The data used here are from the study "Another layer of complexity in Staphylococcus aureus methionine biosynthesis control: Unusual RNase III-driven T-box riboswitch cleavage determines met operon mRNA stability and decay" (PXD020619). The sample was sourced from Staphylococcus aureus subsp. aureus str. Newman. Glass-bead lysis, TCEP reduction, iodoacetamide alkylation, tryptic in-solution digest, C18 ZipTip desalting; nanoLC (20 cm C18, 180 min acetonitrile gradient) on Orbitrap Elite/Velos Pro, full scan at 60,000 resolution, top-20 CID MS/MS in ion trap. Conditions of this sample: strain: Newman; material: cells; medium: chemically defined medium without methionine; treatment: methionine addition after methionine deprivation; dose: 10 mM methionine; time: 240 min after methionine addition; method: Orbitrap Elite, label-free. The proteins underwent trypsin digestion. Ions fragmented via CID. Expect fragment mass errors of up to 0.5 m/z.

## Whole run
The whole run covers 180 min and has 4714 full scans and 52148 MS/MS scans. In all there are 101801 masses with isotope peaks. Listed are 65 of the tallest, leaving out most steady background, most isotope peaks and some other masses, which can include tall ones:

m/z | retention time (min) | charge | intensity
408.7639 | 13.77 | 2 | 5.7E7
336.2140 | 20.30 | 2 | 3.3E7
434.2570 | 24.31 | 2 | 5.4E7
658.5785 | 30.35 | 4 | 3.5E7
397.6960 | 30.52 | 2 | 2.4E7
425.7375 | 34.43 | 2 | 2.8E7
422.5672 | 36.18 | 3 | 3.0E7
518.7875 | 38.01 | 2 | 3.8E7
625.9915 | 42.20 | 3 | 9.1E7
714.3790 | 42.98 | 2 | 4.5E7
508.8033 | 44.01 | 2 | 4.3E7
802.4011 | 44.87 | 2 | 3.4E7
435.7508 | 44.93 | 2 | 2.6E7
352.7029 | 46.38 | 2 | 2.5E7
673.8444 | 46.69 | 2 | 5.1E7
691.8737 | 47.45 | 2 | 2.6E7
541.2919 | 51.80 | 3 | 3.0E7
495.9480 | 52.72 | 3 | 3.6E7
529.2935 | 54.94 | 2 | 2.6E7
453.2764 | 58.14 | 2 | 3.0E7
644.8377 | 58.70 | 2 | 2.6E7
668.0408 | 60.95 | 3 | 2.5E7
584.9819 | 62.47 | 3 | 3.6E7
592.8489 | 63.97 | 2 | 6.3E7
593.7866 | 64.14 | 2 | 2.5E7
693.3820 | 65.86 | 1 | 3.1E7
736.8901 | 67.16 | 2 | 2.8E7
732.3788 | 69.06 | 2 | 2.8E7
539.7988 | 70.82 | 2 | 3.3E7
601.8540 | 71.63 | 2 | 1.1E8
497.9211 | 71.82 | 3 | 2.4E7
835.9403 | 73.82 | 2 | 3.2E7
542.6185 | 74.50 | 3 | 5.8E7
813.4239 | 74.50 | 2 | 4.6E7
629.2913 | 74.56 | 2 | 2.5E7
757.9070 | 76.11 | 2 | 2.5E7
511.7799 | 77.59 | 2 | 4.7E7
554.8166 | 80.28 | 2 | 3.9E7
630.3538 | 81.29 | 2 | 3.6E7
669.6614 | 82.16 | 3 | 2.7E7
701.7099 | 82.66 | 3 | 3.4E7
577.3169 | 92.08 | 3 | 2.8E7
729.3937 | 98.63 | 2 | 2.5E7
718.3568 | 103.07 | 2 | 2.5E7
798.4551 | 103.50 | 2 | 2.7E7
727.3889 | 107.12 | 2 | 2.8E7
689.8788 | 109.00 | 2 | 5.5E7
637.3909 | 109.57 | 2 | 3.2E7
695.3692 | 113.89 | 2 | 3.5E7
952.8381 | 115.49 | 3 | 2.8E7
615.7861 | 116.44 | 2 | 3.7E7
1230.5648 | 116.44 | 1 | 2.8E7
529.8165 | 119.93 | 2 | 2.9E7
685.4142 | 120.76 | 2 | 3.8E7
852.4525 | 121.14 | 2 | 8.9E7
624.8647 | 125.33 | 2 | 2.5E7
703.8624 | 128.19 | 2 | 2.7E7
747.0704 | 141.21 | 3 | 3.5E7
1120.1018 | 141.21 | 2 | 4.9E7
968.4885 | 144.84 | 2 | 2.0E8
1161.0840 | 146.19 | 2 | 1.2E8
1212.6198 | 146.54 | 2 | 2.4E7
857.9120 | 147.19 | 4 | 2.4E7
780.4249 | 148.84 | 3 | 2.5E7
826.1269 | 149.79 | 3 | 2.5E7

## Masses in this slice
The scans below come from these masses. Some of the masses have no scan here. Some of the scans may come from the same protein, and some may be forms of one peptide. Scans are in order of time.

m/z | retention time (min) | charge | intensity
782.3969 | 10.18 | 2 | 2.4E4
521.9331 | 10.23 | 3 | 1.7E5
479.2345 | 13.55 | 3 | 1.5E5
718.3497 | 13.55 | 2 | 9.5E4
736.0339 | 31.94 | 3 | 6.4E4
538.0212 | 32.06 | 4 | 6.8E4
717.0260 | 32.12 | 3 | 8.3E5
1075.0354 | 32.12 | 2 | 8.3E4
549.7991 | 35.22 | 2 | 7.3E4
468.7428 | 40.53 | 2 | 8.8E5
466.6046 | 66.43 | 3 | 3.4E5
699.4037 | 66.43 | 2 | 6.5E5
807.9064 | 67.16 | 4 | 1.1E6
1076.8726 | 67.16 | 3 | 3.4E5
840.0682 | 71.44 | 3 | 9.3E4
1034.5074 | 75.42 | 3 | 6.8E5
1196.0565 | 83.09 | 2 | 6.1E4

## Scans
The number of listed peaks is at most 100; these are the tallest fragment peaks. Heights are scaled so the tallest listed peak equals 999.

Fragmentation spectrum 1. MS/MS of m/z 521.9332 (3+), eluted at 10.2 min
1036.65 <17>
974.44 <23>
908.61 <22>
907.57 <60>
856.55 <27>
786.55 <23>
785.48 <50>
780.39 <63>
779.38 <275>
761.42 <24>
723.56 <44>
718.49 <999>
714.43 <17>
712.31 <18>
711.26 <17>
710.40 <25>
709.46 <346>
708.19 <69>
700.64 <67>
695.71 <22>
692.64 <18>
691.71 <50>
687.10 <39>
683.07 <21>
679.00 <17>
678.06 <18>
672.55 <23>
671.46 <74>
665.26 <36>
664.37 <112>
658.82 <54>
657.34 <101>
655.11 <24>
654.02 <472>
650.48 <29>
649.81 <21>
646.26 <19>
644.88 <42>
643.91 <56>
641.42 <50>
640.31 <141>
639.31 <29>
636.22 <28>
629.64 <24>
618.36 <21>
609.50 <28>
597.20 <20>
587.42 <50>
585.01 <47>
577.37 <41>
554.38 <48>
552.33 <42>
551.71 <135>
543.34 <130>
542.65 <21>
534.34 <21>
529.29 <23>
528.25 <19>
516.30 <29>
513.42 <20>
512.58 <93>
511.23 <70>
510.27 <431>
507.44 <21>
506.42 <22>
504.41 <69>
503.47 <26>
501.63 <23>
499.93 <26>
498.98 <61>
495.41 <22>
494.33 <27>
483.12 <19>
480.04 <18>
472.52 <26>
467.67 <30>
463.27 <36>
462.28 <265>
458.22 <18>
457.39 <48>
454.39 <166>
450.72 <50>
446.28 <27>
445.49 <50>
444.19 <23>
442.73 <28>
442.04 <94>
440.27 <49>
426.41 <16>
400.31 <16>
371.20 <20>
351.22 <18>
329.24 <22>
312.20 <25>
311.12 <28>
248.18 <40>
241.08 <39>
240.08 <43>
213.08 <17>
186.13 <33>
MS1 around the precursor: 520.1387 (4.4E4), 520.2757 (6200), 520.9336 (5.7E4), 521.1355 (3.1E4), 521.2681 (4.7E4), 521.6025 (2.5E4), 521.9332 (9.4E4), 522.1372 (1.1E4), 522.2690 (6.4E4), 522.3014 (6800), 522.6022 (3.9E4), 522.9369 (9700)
Sequences that fit:
1. KEAQAEKDSDTLTK, 0.99
Protein: Uncharacterized protein (NWMN_1631, A0A0H3KH29)
Marked peaks: 248.18 -> y(2) | 462.28 -> y(4) | 577.37 -> y(5) | 664.37 -> y(6) | 779.38 -> y(7) | 907.57 -> y(8) | 454.39 -> y(8)²⁺ | 618.36 -> y(11)²⁺ | 654.02 -> y(12)²⁺ | 718.49 -> y(13)²⁺ | 329.24 -> b(3) | 528.25 -> b(5) | 657.34 -> b(6) | 785.48 -> b(7) | 450.72 -> b(8)²⁺ | 551.71 -> b(10)²⁺ | 658.82 -> b(12)²⁺ | 709.46 -> b(13)²⁺ | 440.27 -> b(4)-NH3 | 510.27 -> b(5)-H2O | 639.31 -> b(6)-H2O | 640.31 -> b(6)-NH3 | 442.04 -> b(8)-H2O²⁺ or b(8)-NH3²⁺ | 463.27 -> y(4) M+1 | 641.42 -> b(6)-NH3 M+1 | 665.26 -> y(6) M+1 | 780.39 -> y(7) M+1 | 786.55 -> b(7) M+1 | 908.61 -> y(8) M+1

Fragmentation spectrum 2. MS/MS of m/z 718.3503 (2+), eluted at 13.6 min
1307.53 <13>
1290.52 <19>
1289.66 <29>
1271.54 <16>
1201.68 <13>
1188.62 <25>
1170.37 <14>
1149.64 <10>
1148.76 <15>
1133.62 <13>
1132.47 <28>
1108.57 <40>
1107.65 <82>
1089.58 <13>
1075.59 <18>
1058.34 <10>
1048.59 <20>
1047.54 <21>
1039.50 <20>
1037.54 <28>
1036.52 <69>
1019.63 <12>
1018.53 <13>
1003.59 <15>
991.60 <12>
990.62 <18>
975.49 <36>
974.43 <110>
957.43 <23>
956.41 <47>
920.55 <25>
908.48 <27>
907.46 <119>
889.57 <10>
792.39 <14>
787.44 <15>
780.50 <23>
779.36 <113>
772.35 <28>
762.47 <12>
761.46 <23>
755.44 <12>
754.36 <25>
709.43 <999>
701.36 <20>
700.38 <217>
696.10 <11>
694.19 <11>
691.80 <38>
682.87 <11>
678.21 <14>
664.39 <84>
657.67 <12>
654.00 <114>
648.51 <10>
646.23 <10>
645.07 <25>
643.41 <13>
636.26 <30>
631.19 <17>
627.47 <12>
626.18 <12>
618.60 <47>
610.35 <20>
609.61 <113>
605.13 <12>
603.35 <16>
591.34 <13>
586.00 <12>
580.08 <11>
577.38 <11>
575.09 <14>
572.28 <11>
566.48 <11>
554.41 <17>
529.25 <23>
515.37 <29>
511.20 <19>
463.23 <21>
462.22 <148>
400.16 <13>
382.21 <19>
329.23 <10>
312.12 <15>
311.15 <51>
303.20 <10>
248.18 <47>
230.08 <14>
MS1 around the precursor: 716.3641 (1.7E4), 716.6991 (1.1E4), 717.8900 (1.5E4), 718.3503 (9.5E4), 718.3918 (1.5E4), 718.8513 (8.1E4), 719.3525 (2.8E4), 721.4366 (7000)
Relative to scan 1, the neutral mass is about 128.09 Da lighter. The peaks in common include that scan's y(2), y(4), y(6), y(7), y(8), y(11)²⁺ and y(12)²⁺. Moved by the same mass: scan 1's b(6) to 529.25 (b(5) here).
Sequences that fit:
1. EAQAEKDSDTLTK, 0.99
Protein: Uncharacterized protein (NWMN_1631, A0A0H3KH29)
Marked peaks: 248.18 -> y(2) | 462.22 -> y(4) | 664.39 -> y(6) | 779.36 -> y(7) | 907.46 -> y(8) | 1036.52 -> y(9) | 1107.65 -> y(10) | 618.60 -> y(11)²⁺ | 654.00 -> y(12)²⁺ | 529.25 -> b(5) | 772.35 -> b(7) | 974.43 -> b(9) | 1188.62 -> b(11) | 761.46 -> y(7)-H2O | 609.61 -> y(11)-H2O²⁺ | 311.15 -> b(3)-H2O | 754.36 -> b(7)-H2O | 956.41 -> b(9)-H2O | 1047.54 -> a(10) | 709.43 -> parent-H2O²⁺ | 463.23 -> y(4) M+1 | 755.44 -> b(7)-H2O M+1 | 762.47 -> y(7)-H2O M+1 | 780.50 -> y(7) M+1 | 908.48 -> y(8) M+1 | 975.49 -> b(9) M+1 | 1037.54 -> y(9) M+1 | 1108.57 -> y(10) M+1

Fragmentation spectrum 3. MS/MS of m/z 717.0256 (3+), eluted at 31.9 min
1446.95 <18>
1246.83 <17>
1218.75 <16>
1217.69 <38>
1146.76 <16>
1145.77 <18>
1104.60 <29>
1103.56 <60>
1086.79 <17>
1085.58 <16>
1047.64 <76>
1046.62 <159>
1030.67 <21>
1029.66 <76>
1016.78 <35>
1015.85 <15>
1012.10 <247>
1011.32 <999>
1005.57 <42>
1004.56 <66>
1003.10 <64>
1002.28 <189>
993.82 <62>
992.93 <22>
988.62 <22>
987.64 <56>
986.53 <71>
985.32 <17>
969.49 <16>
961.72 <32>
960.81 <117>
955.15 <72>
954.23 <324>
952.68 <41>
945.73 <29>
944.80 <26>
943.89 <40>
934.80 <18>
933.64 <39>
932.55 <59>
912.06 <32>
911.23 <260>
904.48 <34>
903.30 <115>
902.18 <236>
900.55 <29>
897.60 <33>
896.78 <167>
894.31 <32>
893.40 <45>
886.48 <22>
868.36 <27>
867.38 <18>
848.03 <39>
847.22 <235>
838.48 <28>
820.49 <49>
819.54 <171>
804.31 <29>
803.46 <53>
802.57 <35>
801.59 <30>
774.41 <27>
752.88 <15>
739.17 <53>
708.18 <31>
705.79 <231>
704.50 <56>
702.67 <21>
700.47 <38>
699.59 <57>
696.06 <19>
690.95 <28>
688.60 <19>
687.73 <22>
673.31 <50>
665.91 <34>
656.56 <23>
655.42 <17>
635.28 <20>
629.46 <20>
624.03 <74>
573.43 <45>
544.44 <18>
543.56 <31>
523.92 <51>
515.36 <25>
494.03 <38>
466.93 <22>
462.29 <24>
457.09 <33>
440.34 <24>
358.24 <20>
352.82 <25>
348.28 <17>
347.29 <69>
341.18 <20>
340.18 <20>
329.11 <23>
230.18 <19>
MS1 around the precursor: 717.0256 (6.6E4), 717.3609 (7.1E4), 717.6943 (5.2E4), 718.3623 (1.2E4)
Sequences that fit:
1. KNDVSETETVNIDNKDTVK, 0.99
Protein: Uncharacterized protein (NWMN_1631, A0A0H3KH29)
Marked peaks: 347.29 -> y(3) | 462.29 -> y(4) | 704.50 -> y(6) | 819.54 -> y(7) | 932.55 -> y(8) | 1046.62 -> y(9) | 523.92 -> y(9)²⁺ | 1145.77 -> y(10) | 624.03 -> y(11)²⁺ | 803.46 -> y(14)²⁺ | 847.22 -> y(15)²⁺ | 896.78 -> y(16)²⁺ | 954.23 -> y(17)²⁺ | 1011.32 -> y(18)²⁺ | 358.24 -> b(3) | 673.31 -> b(6) | 774.41 -> b(7) | 1004.56 -> b(9) | 1103.56 -> b(10) | 1217.69 -> b(11) | 665.91 -> b(12)²⁺ | 902.18 -> b(16)²⁺ | 952.68 -> b(17)²⁺ | 341.18 -> b(3)-NH3 | 886.48 -> b(8)-NH3 | 986.53 -> b(9)-H2O | 1002.28 -> b(18)²⁺ or y(18)-H2O²⁺ | 820.49 -> y(7) M+1 | 933.64 -> y(8) M+1 | 987.64 -> b(9)-H2O M+1 | 1005.57 -> b(9) M+1 | 1047.64 -> y(9) M+1 | 1104.60 -> b(10) M+1 | 1146.76 -> y(10) M+1 | 1218.75 -> b(11) M+1

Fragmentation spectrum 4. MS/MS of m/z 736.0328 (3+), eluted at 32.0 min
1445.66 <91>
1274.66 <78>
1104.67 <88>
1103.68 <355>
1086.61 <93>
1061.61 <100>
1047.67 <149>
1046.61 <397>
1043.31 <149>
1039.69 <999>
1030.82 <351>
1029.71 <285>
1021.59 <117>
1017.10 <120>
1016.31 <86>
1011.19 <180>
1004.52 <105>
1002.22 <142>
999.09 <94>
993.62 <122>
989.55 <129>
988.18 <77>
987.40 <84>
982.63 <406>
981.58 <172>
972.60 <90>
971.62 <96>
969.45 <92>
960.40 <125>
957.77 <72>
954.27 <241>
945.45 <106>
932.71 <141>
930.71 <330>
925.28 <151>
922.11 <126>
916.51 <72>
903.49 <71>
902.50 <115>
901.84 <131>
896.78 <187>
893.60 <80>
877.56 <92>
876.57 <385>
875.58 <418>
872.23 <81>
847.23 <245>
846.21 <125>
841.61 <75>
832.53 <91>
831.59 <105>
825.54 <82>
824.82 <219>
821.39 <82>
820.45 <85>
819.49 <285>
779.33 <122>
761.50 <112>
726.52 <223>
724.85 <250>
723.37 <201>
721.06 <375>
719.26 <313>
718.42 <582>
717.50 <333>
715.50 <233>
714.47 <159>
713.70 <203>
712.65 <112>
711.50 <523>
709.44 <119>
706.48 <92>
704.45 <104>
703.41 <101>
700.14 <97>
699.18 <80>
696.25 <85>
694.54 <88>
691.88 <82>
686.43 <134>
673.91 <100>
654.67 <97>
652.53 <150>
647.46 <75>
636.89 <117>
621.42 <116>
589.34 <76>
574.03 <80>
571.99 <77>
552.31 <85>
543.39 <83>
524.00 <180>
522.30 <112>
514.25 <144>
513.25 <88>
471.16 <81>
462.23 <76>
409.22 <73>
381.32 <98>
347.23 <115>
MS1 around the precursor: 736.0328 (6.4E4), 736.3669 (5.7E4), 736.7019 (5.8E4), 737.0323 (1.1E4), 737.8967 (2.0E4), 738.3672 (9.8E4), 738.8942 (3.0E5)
Relative to scan 3, this peptide measures about 57.02 Da heavier. Shared peaks include that scan's b(9), y(3) and y(4). Moved by the same mass, divided by the ion's charge: that scan's b(16)²⁺ to 930.71, y(6) to 761.50, y(8) to 989.55, y(11)²⁺ to 652.53, y(15)²⁺ to 875.58.
Sequences that fit:
1. KNDVSETETVNIDNK(cam)DTVK, 0.80
2. KNDVSETETVNIDNKD(cam)TVK, 0.05
Protein: Uncharacterized protein (NWMN_1631, A0A0H3KH29)
Marked peaks, assuming the first: 347.23 -> y(3) | 462.23 -> y(4) | 647.46 -> y(5) | 761.50 -> y(6) | 989.55 -> y(8) | 652.53 -> y(11)²⁺ | 875.58 -> y(15)²⁺ | 925.28 -> y(16)²⁺ | 982.63 -> y(17)²⁺ | 1039.69 -> y(18)²⁺ | 1004.52 -> b(9) | 1445.66 -> b(13) | 723.37 -> b(13)²⁺ | 930.71 -> b(16)²⁺ | 1030.82 -> b(18)²⁺ | 971.62 -> y(8)-H2O | 552.31 -> y(9)²⁺ or b(10)²⁺ | 1103.68 -> y(9) or b(10)

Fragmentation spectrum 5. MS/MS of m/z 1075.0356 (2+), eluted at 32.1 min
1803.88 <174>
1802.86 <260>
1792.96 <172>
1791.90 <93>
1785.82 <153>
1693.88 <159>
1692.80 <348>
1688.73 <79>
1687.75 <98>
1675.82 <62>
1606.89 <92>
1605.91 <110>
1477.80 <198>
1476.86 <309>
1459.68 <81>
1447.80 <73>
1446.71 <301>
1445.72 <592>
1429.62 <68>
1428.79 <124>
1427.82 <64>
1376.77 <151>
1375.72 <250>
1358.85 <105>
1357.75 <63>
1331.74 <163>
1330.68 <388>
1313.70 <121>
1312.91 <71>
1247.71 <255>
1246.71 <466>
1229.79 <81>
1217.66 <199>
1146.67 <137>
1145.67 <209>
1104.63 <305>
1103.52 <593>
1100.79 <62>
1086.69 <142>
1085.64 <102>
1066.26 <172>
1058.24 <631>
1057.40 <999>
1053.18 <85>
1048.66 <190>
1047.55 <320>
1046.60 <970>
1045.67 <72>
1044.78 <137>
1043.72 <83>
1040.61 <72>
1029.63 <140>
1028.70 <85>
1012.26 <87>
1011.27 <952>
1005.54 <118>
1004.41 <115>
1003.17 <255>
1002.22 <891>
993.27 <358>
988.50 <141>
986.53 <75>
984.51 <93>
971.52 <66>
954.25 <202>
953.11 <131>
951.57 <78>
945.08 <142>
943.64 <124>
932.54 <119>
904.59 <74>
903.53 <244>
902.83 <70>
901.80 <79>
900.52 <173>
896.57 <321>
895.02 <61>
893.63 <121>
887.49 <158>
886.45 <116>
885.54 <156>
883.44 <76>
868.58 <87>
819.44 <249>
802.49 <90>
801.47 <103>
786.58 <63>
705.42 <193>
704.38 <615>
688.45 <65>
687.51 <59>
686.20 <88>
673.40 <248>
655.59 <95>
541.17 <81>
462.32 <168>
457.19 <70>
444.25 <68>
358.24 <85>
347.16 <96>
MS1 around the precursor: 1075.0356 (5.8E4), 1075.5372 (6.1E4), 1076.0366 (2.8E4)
Same neutral mass as scan 3, in a different charge state and at about the same time. Recurring here: scan 3's y(6), y(7), y(8), y(9), y(10), y(16)²⁺, y(17)²⁺ and y(18)²⁺.
Sequences that fit:
1. KNDVSETETVNIDNKDTVK, 0.99
Protein: Uncharacterized protein (NWMN_1631, A0A0H3KH29)
Marked peaks: 347.16 -> y(3) | 462.32 -> y(4) | 704.38 -> y(6) | 819.44 -> y(7) | 932.54 -> y(8) | 1046.60 -> y(9) | 1145.67 -> y(10) | 1246.71 -> y(11) | 1375.72 -> y(12) | 688.45 -> y(12)²⁺ | 1476.86 -> y(13) | 1605.91 -> y(14) | 1692.80 -> y(15) | 1791.90 -> y(16) | 896.57 -> y(16)²⁺ | 954.25 -> y(17)²⁺ | 1011.27 -> y(18)²⁺ | 358.24 -> b(3) | 457.19 -> b(4) | 673.40 -> b(6) | 903.53 -> b(8) | 1103.52 -> b(10) | 1217.66 -> b(11) | 1330.68 -> b(12) | 1445.72 -> b(13) | 1687.75 -> b(15) | 1802.86 -> b(16) | 444.25 -> y(4)-H2O | 687.51 -> y(6)-NH3 | 801.47 -> y(7)-H2O | 1357.75 -> y(12)-H2O | 1675.82 -> y(15)-NH3 | 986.53 -> b(9)-H2O | 1085.64 -> b(10)-H2O | 1313.70 -> b(12)-NH3 | 1427.82 -> b(13)-H2O | 1785.82 -> b(16)-NH3 | 1002.22 -> b(18)²⁺ or y(18)-H2O²⁺ | 1066.26 -> parent-H2O²⁺ | 705.42 -> y(6) M+1 | 904.59 -> b(8) M+1 | 1047.55 -> y(9) M+1 | 1104.63 -> b(10) M+1 | 1146.67 -> y(10) M+1 | 1247.71 -> y(11) M+1 | 1331.74 -> b(12) M+1 | 1376.77 -> y(12) M+1 | 1446.71 -> b(13) M+1 | 1477.80 -> y(13) M+1 | 1606.89 -> y(14) M+1 | 1688.73 -> b(15) M+1 | 1693.88 -> y(15) M+1 | 1803.88 -> b(16) M+1

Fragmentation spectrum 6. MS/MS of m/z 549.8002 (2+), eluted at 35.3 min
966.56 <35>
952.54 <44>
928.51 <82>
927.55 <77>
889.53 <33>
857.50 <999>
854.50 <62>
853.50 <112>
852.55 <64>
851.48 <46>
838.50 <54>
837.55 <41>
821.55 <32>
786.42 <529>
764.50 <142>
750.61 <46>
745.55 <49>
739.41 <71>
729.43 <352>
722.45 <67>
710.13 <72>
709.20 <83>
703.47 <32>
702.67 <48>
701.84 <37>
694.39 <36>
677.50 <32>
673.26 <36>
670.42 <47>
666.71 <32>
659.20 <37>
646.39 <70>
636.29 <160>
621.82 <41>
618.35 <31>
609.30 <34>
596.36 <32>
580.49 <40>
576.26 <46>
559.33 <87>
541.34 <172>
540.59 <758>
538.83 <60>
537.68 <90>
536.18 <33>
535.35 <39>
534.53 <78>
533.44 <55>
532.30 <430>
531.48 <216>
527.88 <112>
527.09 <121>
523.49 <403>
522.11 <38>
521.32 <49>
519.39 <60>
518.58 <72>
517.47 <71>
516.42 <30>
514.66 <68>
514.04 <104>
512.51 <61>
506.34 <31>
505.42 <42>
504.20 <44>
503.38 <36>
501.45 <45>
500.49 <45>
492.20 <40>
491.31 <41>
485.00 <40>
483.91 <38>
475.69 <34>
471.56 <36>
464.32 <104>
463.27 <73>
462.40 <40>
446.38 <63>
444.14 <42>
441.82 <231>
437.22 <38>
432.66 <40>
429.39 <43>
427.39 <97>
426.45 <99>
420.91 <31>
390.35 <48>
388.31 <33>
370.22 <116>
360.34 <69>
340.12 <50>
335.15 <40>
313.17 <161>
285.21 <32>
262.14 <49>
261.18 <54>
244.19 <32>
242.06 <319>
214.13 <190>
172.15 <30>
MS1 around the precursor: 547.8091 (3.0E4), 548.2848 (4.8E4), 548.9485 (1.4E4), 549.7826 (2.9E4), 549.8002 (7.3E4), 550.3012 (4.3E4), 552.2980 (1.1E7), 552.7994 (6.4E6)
Sequences that fit: no peptide assigned

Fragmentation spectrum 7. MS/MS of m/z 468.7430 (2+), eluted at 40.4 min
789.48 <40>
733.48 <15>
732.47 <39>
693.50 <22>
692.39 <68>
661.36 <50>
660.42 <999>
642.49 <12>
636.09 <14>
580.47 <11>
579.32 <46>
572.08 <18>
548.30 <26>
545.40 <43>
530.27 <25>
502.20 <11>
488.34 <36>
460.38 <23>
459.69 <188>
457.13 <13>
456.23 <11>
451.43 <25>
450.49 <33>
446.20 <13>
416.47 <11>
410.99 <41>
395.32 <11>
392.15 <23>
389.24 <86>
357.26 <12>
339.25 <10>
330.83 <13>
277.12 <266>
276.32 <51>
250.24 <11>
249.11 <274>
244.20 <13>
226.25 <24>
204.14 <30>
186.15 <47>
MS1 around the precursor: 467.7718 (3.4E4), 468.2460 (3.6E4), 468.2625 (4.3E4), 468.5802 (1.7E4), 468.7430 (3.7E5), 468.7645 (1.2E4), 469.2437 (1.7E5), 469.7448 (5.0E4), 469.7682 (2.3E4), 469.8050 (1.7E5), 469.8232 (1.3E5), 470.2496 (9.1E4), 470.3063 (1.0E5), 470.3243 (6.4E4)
Sequences that fit:
1. FEN(deam)GVITR, 0.99
Protein: Uncharacterized protein (NWMN_1631, A0A0H3KH29)
Marked peaks: 276.32 -> y(2) | 389.24 -> y(3) | 488.34 -> y(4) | 545.40 -> y(5) | 660.42 -> y(6) | 789.48 -> y(7) | 277.12 -> b(2) | 392.15 -> b(3) | 548.30 -> b(5) | 661.36 -> b(6) | 530.27 -> b(5)-H2O | 249.11 -> a(2) | 459.69 -> parent-H2O²⁺

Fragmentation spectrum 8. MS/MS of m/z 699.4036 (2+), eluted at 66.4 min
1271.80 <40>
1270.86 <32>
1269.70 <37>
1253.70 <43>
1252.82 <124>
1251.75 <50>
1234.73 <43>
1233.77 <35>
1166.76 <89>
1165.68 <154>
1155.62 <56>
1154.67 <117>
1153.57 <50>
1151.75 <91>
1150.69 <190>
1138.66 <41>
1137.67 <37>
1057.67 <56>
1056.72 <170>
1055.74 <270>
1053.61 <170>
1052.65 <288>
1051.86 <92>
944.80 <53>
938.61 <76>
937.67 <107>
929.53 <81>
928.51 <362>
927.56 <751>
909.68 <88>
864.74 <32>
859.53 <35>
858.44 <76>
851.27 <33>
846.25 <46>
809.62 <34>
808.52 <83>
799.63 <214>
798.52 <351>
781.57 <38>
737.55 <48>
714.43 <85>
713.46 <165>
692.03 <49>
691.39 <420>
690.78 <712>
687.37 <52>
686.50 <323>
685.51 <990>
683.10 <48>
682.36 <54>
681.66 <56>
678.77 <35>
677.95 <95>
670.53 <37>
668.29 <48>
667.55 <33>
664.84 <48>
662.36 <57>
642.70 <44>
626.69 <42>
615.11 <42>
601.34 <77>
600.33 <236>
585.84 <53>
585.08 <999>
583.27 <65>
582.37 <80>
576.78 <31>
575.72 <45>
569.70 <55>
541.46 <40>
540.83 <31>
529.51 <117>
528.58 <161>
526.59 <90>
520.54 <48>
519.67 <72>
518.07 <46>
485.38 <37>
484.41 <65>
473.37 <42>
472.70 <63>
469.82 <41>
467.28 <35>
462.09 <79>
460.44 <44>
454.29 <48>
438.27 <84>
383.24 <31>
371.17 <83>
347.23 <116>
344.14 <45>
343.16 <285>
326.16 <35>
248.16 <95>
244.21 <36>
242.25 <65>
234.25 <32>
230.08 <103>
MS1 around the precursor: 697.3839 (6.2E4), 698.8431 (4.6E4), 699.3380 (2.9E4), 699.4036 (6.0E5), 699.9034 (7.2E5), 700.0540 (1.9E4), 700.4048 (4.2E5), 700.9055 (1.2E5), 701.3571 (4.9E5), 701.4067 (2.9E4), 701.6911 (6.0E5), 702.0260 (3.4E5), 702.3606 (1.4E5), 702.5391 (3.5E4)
Sequences that fit:
1. NDLKEIPQLVTK, 0.99
Protein: Uncharacterized protein (NWMN_1631, A0A0H3KH29)
Marked peaks: 248.16 -> y(2) | 347.23 -> y(3) | 460.44 -> y(4) | 685.51 -> y(6) | 798.52 -> y(7) | 927.56 -> y(8) | 1055.74 -> y(9) | 528.58 -> y(9)²⁺ | 585.08 -> y(10)²⁺ | 230.08 -> b(2) | 343.16 -> b(3) | 600.33 -> b(5) | 713.46 -> b(6) | 1150.69 -> b(10) | 1251.75 -> b(11) | 781.57 -> y(7)-NH3 | 326.16 -> b(3)-NH3 | 454.29 -> b(4)-NH3 | 582.37 -> b(5)-H2O | 1233.77 -> b(11)-H2O | 1234.73 -> b(11)-NH3 | 690.78 -> parent-H2O²⁺ | 691.39 -> parent-NH3²⁺ | 601.34 -> b(5) M+1 | 686.50 -> y(6) M+1 | 714.43 -> b(6) M+1 | 799.63 -> y(7) M+1 | 928.51 -> y(8) M+1 | 1056.72 -> y(9) M+1

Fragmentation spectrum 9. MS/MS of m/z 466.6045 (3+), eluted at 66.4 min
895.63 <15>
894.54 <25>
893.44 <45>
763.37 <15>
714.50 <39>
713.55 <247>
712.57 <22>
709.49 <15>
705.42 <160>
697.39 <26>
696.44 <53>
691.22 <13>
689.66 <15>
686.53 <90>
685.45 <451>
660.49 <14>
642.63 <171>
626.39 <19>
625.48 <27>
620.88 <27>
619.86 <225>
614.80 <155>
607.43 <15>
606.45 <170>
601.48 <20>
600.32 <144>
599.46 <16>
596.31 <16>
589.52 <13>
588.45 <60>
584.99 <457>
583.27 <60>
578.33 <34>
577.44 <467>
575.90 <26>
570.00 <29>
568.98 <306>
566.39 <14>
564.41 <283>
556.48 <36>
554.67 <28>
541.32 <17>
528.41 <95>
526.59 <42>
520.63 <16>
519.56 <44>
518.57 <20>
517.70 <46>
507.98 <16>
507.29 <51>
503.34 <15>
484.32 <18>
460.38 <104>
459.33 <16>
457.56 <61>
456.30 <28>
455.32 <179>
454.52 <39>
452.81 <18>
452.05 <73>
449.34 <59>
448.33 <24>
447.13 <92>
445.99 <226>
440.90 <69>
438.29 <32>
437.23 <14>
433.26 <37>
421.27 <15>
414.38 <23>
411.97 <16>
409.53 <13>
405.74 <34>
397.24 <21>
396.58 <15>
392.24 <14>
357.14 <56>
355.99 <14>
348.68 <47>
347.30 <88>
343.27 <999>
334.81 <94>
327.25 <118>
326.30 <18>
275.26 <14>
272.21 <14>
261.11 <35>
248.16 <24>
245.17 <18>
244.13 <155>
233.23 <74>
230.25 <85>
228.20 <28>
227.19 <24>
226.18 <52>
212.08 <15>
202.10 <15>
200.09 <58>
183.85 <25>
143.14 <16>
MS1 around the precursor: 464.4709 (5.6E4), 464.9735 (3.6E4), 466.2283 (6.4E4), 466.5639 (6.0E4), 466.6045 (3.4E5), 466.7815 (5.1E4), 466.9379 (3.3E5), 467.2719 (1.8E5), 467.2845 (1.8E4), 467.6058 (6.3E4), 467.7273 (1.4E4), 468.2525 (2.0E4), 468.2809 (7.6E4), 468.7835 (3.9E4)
Same neutral mass as scan 8, at another charge and at about the same time. The peaks in common include scan 8's b(5), b(6), y(2), y(3), y(4), y(6), y(9)²⁺ and y(10)²⁺.
Sequences that fit:
1. NDLKEIPQLVTK, 0.99
Protein: Uncharacterized protein (NWMN_1631, A0A0H3KH29)
Marked peaks: 248.16 -> y(2) | 347.30 -> y(3) | 460.38 -> y(4) | 588.45 -> y(5) | 685.45 -> y(6) | 528.41 -> y(9)²⁺ | 584.99 -> y(10)²⁺ | 642.63 -> y(11)²⁺ | 600.32 -> b(5) | 713.55 -> b(6) | 405.74 -> b(7)²⁺ | 455.32 -> y(8)-H2O²⁺ | 696.44 -> b(6)-NH3 | 230.25 -> y(2)-H2O or b(2) | 343.27 -> b(3) or y(6)²⁺ | 589.52 -> y(5) M+1 | 601.48 -> b(5) M+1 | 686.53 -> y(6) M+1 | 697.39 -> b(6)-NH3 M+1 | 714.50 -> b(6) M+1

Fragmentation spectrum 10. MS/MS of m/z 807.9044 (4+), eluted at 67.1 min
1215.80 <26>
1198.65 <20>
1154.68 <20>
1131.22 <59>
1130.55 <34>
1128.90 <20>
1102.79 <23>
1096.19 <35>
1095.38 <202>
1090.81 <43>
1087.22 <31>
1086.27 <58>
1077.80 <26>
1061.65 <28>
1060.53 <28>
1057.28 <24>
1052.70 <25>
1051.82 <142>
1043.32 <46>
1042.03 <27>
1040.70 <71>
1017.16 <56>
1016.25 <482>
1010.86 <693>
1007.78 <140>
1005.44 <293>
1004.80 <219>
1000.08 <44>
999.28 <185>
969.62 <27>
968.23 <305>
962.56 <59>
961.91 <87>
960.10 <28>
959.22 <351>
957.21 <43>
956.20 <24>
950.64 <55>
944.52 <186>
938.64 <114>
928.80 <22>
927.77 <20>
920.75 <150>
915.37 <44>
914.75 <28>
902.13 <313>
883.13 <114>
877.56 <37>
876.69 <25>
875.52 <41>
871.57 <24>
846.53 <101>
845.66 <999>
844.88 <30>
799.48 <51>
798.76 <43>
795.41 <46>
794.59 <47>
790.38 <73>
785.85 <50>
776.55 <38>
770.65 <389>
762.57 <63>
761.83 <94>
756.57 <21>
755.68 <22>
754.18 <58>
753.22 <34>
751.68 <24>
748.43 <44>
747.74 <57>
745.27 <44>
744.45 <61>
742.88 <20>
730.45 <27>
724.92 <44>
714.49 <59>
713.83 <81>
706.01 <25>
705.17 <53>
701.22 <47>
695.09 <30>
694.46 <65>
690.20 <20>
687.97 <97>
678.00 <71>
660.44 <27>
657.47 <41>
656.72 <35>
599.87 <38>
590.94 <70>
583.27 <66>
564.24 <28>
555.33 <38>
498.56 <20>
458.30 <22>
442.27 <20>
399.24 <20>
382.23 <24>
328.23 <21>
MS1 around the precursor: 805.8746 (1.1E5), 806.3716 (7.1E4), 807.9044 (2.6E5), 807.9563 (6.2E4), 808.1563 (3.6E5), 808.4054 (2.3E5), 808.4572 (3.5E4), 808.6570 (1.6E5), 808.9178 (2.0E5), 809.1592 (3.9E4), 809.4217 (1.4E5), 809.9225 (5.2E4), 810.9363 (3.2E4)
Sequences that fit:
1. AQQAAIKEEASANNLSDISQEAQEVQEAKK, 0.99
Protein: Uncharacterized protein (NWMN_1631, A0A0H3KH29)
Marked peaks: 687.97 -> y(12)²⁺ | 845.66 -> y(15)²⁺ | 902.13 -> y(16)²⁺ | 959.22 -> y(17)²⁺ | 1016.25 -> y(18)²⁺ | 1051.82 -> y(19)²⁺ | 1095.38 -> y(20)²⁺ | 883.13 -> y(24)³⁺ | 920.75 -> y(25)³⁺ | 944.52 -> y(26)³⁺ | 968.23 -> y(27)³⁺ | 1010.86 -> y(28)³⁺ | 399.24 -> b(4) | 583.27 -> b(6) | 969.62 -> b(9) | 1198.65 -> b(12) | 713.83 -> b(14)²⁺ | 770.65 -> b(15)²⁺ | 761.83 -> b(15)-H2O²⁺ or b(15)-NH3²⁺

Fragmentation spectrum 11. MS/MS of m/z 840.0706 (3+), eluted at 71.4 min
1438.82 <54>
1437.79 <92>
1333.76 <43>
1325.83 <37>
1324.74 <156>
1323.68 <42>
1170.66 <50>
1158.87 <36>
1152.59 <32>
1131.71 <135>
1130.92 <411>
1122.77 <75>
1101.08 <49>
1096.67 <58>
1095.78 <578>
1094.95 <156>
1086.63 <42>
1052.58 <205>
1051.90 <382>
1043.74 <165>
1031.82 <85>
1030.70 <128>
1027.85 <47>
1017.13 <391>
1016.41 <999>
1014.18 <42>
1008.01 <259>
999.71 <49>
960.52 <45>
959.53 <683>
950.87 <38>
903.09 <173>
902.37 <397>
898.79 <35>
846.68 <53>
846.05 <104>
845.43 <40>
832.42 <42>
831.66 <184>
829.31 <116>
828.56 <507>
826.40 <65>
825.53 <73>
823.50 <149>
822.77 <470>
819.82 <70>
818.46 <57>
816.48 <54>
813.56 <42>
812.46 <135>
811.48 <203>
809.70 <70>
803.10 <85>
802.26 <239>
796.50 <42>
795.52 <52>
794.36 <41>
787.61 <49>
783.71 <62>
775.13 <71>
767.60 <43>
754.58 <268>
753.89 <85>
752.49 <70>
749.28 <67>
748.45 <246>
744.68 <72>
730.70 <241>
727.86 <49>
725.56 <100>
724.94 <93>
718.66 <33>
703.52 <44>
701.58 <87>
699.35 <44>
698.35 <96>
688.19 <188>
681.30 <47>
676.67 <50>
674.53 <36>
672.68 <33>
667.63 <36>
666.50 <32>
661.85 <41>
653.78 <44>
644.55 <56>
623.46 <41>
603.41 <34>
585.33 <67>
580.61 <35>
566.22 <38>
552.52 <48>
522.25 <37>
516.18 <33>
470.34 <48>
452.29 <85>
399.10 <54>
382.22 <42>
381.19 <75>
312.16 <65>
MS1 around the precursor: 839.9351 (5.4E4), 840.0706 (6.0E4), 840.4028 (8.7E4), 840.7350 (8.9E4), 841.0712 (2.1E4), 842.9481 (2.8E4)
Compared with scan 10, this peptide measures about 710.40 Da lighter. The peaks in common include scan 10's y(12)²⁺, y(15)²⁺, y(16)²⁺, y(18)²⁺, y(19)²⁺ and y(20)²⁺.
Sequences that fit:
1. EEASANNLSDISQEAQEVQEAKK, 0.99
Protein: Uncharacterized protein (NWMN_1631, A0A0H3KH29)
Marked peaks: 603.41 -> y(5) | 831.66 -> y(7) | 959.53 -> y(8) | 1030.70 -> y(9) | 644.55 -> y(11)²⁺ | 688.19 -> y(12)²⁺ | 802.26 -> y(14)²⁺ | 845.43 -> y(15)²⁺ | 902.37 -> y(16)²⁺ | 1016.41 -> y(18)²⁺ | 1051.90 -> y(19)²⁺ | 701.58 -> y(19)³⁺ | 1094.95 -> y(20)²⁺ | 730.70 -> y(20)³⁺ | 1130.92 -> y(21)²⁺ | 312.16 -> b(3)-H2O | 399.10 -> b(4)-H2O | 698.35 -> b(7)-H2O | 811.48 -> b(8)-H2O | 812.46 -> b(8)-H2O M+1 | 960.52 -> y(8) M+1 | 1031.82 -> y(9) M+1

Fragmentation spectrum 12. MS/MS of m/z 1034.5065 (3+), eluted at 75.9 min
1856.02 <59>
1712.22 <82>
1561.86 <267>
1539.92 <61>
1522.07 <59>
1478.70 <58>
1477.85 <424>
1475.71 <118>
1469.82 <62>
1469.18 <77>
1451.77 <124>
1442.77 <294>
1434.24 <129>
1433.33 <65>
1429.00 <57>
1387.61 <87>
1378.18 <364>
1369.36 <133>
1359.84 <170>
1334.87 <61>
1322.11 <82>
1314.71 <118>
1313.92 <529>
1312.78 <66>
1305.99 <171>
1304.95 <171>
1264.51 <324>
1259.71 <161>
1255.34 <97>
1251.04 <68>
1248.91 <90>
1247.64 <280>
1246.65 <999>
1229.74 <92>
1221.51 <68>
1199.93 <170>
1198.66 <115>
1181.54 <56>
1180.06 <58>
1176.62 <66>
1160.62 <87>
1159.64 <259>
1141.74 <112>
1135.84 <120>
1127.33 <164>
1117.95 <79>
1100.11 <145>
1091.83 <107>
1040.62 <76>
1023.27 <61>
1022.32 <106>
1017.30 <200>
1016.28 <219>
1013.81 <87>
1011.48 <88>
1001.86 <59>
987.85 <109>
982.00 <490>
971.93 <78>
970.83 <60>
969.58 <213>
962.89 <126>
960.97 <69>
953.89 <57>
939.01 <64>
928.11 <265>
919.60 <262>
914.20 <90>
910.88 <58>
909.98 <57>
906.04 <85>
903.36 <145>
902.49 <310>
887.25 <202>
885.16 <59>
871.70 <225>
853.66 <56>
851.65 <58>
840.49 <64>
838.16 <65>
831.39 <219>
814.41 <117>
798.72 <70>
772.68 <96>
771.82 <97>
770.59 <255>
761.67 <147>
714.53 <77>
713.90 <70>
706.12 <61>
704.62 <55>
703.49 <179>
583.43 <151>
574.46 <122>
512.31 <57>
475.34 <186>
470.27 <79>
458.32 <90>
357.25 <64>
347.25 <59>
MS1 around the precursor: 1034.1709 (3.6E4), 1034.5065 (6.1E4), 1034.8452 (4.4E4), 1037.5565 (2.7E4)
Relative to scan 10, this peptide measures about 127.09 Da lighter. Shared peaks include that scan's b(6), b(9) and b(12). Shifted by that mass, divided by the ion's charge: scan 10's y(16)²⁺ to 838.16 (y(15)²⁺ here), y(19)²⁺ to 987.85 (y(18)²⁺ here).
Sequences that fit:
1. AQQAAIKEEASANN(deam)LSDISQEAQEVQEAK, 0.50
2. AQQAAIKEEASAN(deam)NLSDISQEAQEVQEAK, 0.20
3. AQQAAIKEEASANNLSDISQEAQEVQEAK with an M+1 precursor, 0.15
Protein: Uncharacterized protein (NWMN_1631, A0A0H3KH29)
Marked peaks, assuming the first: 347.25 -> y(3) | 475.34 -> y(4) | 574.46 -> y(5) | 703.49 -> y(6) | 831.39 -> y(7) | 902.49 -> y(8) | 1159.64 -> y(10) | 1246.65 -> y(11) | 1359.84 -> y(12) | 1561.86 -> y(14) | 838.16 -> y(15)²⁺ | 987.85 -> y(18)²⁺ | 1387.61 -> y(26)²⁺ | 1451.77 -> y(27)²⁺ | 470.27 -> b(5) | 583.43 -> b(6) | 840.49 -> b(8) | 969.58 -> b(9) | 1040.62 -> b(10) | 1198.66 -> b(12) | 1312.78 -> b(13) | 714.53 -> b(14)²⁺ | 1856.02 -> b(18) | 1264.51 -> b(24)²⁺ | 1313.92 -> b(25)²⁺ | 1378.18 -> b(26)²⁺ | 458.32 -> y(4)-NH3 | 1091.83 -> b(21)-H2O²⁺ | 1127.33 -> b(22)-H2O²⁺ | 1369.36 -> b(26)-H2O²⁺ | 814.41 -> b(16)²⁺ or y(7)-NH3 | 919.60 -> b(18)-H2O²⁺ or y(26)-H2O³⁺ | 1442.77 -> b(27)²⁺ or y(27)-H2O²⁺ | 704.62 -> y(6) M+1 | 903.36 -> y(8) M+1 | 1160.62 -> y(10) M+1 | 1247.64 -> y(11) M+1

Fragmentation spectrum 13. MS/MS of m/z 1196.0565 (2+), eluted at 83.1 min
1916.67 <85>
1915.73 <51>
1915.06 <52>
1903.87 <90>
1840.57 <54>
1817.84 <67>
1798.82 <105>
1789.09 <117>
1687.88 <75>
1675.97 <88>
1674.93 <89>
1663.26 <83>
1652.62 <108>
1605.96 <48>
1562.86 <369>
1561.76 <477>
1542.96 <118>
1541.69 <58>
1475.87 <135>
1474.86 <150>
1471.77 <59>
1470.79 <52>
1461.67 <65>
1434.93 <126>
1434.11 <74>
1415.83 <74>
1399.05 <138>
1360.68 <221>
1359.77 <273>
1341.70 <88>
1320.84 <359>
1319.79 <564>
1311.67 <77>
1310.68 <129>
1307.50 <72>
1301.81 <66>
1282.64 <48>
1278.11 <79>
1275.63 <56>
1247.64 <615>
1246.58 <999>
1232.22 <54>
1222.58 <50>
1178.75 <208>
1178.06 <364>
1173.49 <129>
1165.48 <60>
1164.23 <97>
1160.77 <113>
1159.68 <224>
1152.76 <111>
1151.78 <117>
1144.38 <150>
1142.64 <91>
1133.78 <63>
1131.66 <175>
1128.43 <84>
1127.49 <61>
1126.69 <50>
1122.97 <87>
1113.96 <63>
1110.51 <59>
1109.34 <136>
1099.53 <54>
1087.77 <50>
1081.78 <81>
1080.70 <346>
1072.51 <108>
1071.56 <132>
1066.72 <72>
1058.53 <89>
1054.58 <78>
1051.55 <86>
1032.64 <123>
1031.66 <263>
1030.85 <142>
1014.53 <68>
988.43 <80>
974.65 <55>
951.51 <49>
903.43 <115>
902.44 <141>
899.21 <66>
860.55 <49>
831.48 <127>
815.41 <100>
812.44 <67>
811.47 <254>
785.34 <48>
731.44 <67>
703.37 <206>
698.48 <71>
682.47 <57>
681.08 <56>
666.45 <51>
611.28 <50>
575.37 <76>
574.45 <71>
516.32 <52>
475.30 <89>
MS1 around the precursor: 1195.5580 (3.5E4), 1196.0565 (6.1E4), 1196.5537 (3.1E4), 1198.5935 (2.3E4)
Sequences that fit:
1. EEASANNLSDISQEAQEVQEAK with an M+1 precursor, 0.99
Protein: Uncharacterized protein (NWMN_1631, A0A0H3KH29)
Marked peaks: 475.30 -> y(4) | 574.45 -> y(5) | 703.37 -> y(6) | 831.48 -> y(7) | 902.44 -> y(8) | 1159.68 -> y(10) | 1246.58 -> y(11) | 1474.86 -> y(13) | 1561.76 -> y(14) | 1674.93 -> y(15) | 1789.09 -> y(16) | 1066.72 -> y(20)²⁺ | 1144.38 -> b(11) | 1687.88 -> b(16) | 1142.64 -> y(10)-NH3 | 698.48 -> b(7)-H2O | 811.47 -> b(8)-H2O | 1126.69 -> b(11)-H2O | 1127.49 -> b(11)-NH3 | 1470.79 -> b(14)-H2O | 1471.77 -> b(14)-NH3 | 1541.69 -> b(15)-H2O | 1798.82 -> b(17)-H2O | 1031.66 -> y(9) or b(10) | 1341.70 -> b(13)-H2O or y(12)-H2O | 1359.77 -> y(12) or b(13) | 1160.77 -> y(10) M+1 | 1247.64 -> y(11) M+1 | 1475.87 -> y(13) M+1 | 1562.86 -> y(14) M+1 | 1675.97 -> y(15) M+1

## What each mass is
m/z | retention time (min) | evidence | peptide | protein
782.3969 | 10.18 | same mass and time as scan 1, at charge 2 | KEAQAEKDSDTLTK | Uncharacterized protein (A0A0H3KH29)
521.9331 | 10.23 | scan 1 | KEAQAEKDSDTLTK | Uncharacterized protein (A0A0H3KH29)
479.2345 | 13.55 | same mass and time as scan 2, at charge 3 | EAQAEKDSDTLTK | Uncharacterized protein (A0A0H3KH29)
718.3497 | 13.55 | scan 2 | EAQAEKDSDTLTK | Uncharacterized protein (A0A0H3KH29)
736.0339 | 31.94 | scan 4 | KNDVSETETVNIDNK(cam)DTVK (site uncertain) | Uncharacterized protein (A0A0H3KH29)
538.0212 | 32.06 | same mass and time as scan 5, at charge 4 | KNDVSETETVNIDNKDTVK | Uncharacterized protein (A0A0H3KH29)
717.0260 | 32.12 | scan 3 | KNDVSETETVNIDNKDTVK | Uncharacterized protein (A0A0H3KH29)
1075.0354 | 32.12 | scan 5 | KNDVSETETVNIDNKDTVK | Uncharacterized protein (A0A0H3KH29)
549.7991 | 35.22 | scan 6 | unknown | -
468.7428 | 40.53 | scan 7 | FEN(deam)GVITR | Uncharacterized protein (A0A0H3KH29)
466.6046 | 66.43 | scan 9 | NDLKEIPQLVTK | Uncharacterized protein (A0A0H3KH29)
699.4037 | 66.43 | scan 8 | NDLKEIPQLVTK | Uncharacterized protein (A0A0H3KH29)
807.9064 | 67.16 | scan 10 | AQQAAIKEEASANNLSDISQEAQEVQEAKK | Uncharacterized protein (A0A0H3KH29)
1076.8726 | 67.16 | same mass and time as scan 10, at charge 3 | AQQAAIKEEASANNLSDISQEAQEVQEAKK | Uncharacterized protein (A0A0H3KH29)
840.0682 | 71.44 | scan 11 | EEASANNLSDISQEAQEVQEAKK | Uncharacterized protein (A0A0H3KH29)
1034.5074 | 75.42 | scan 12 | AQQAAIKEEASANN(deam)LSDISQEAQEVQEAK (modification uncertain) | Uncharacterized protein (A0A0H3KH29)
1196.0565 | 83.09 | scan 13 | EEASANNLSDISQEAQEVQEAK with an M+1 precursor | Uncharacterized protein (A0A0H3KH29)

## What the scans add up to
- Scans 1, 2, 3, 4, 5, 7, 8, 9, 10, 11, 12 and 13: 9 peptides of Uncharacterized protein (NWMN_1631, A0A0H3KH29). These scans cover residues 261-303, 355-385 and 391-398 of its 505 residues.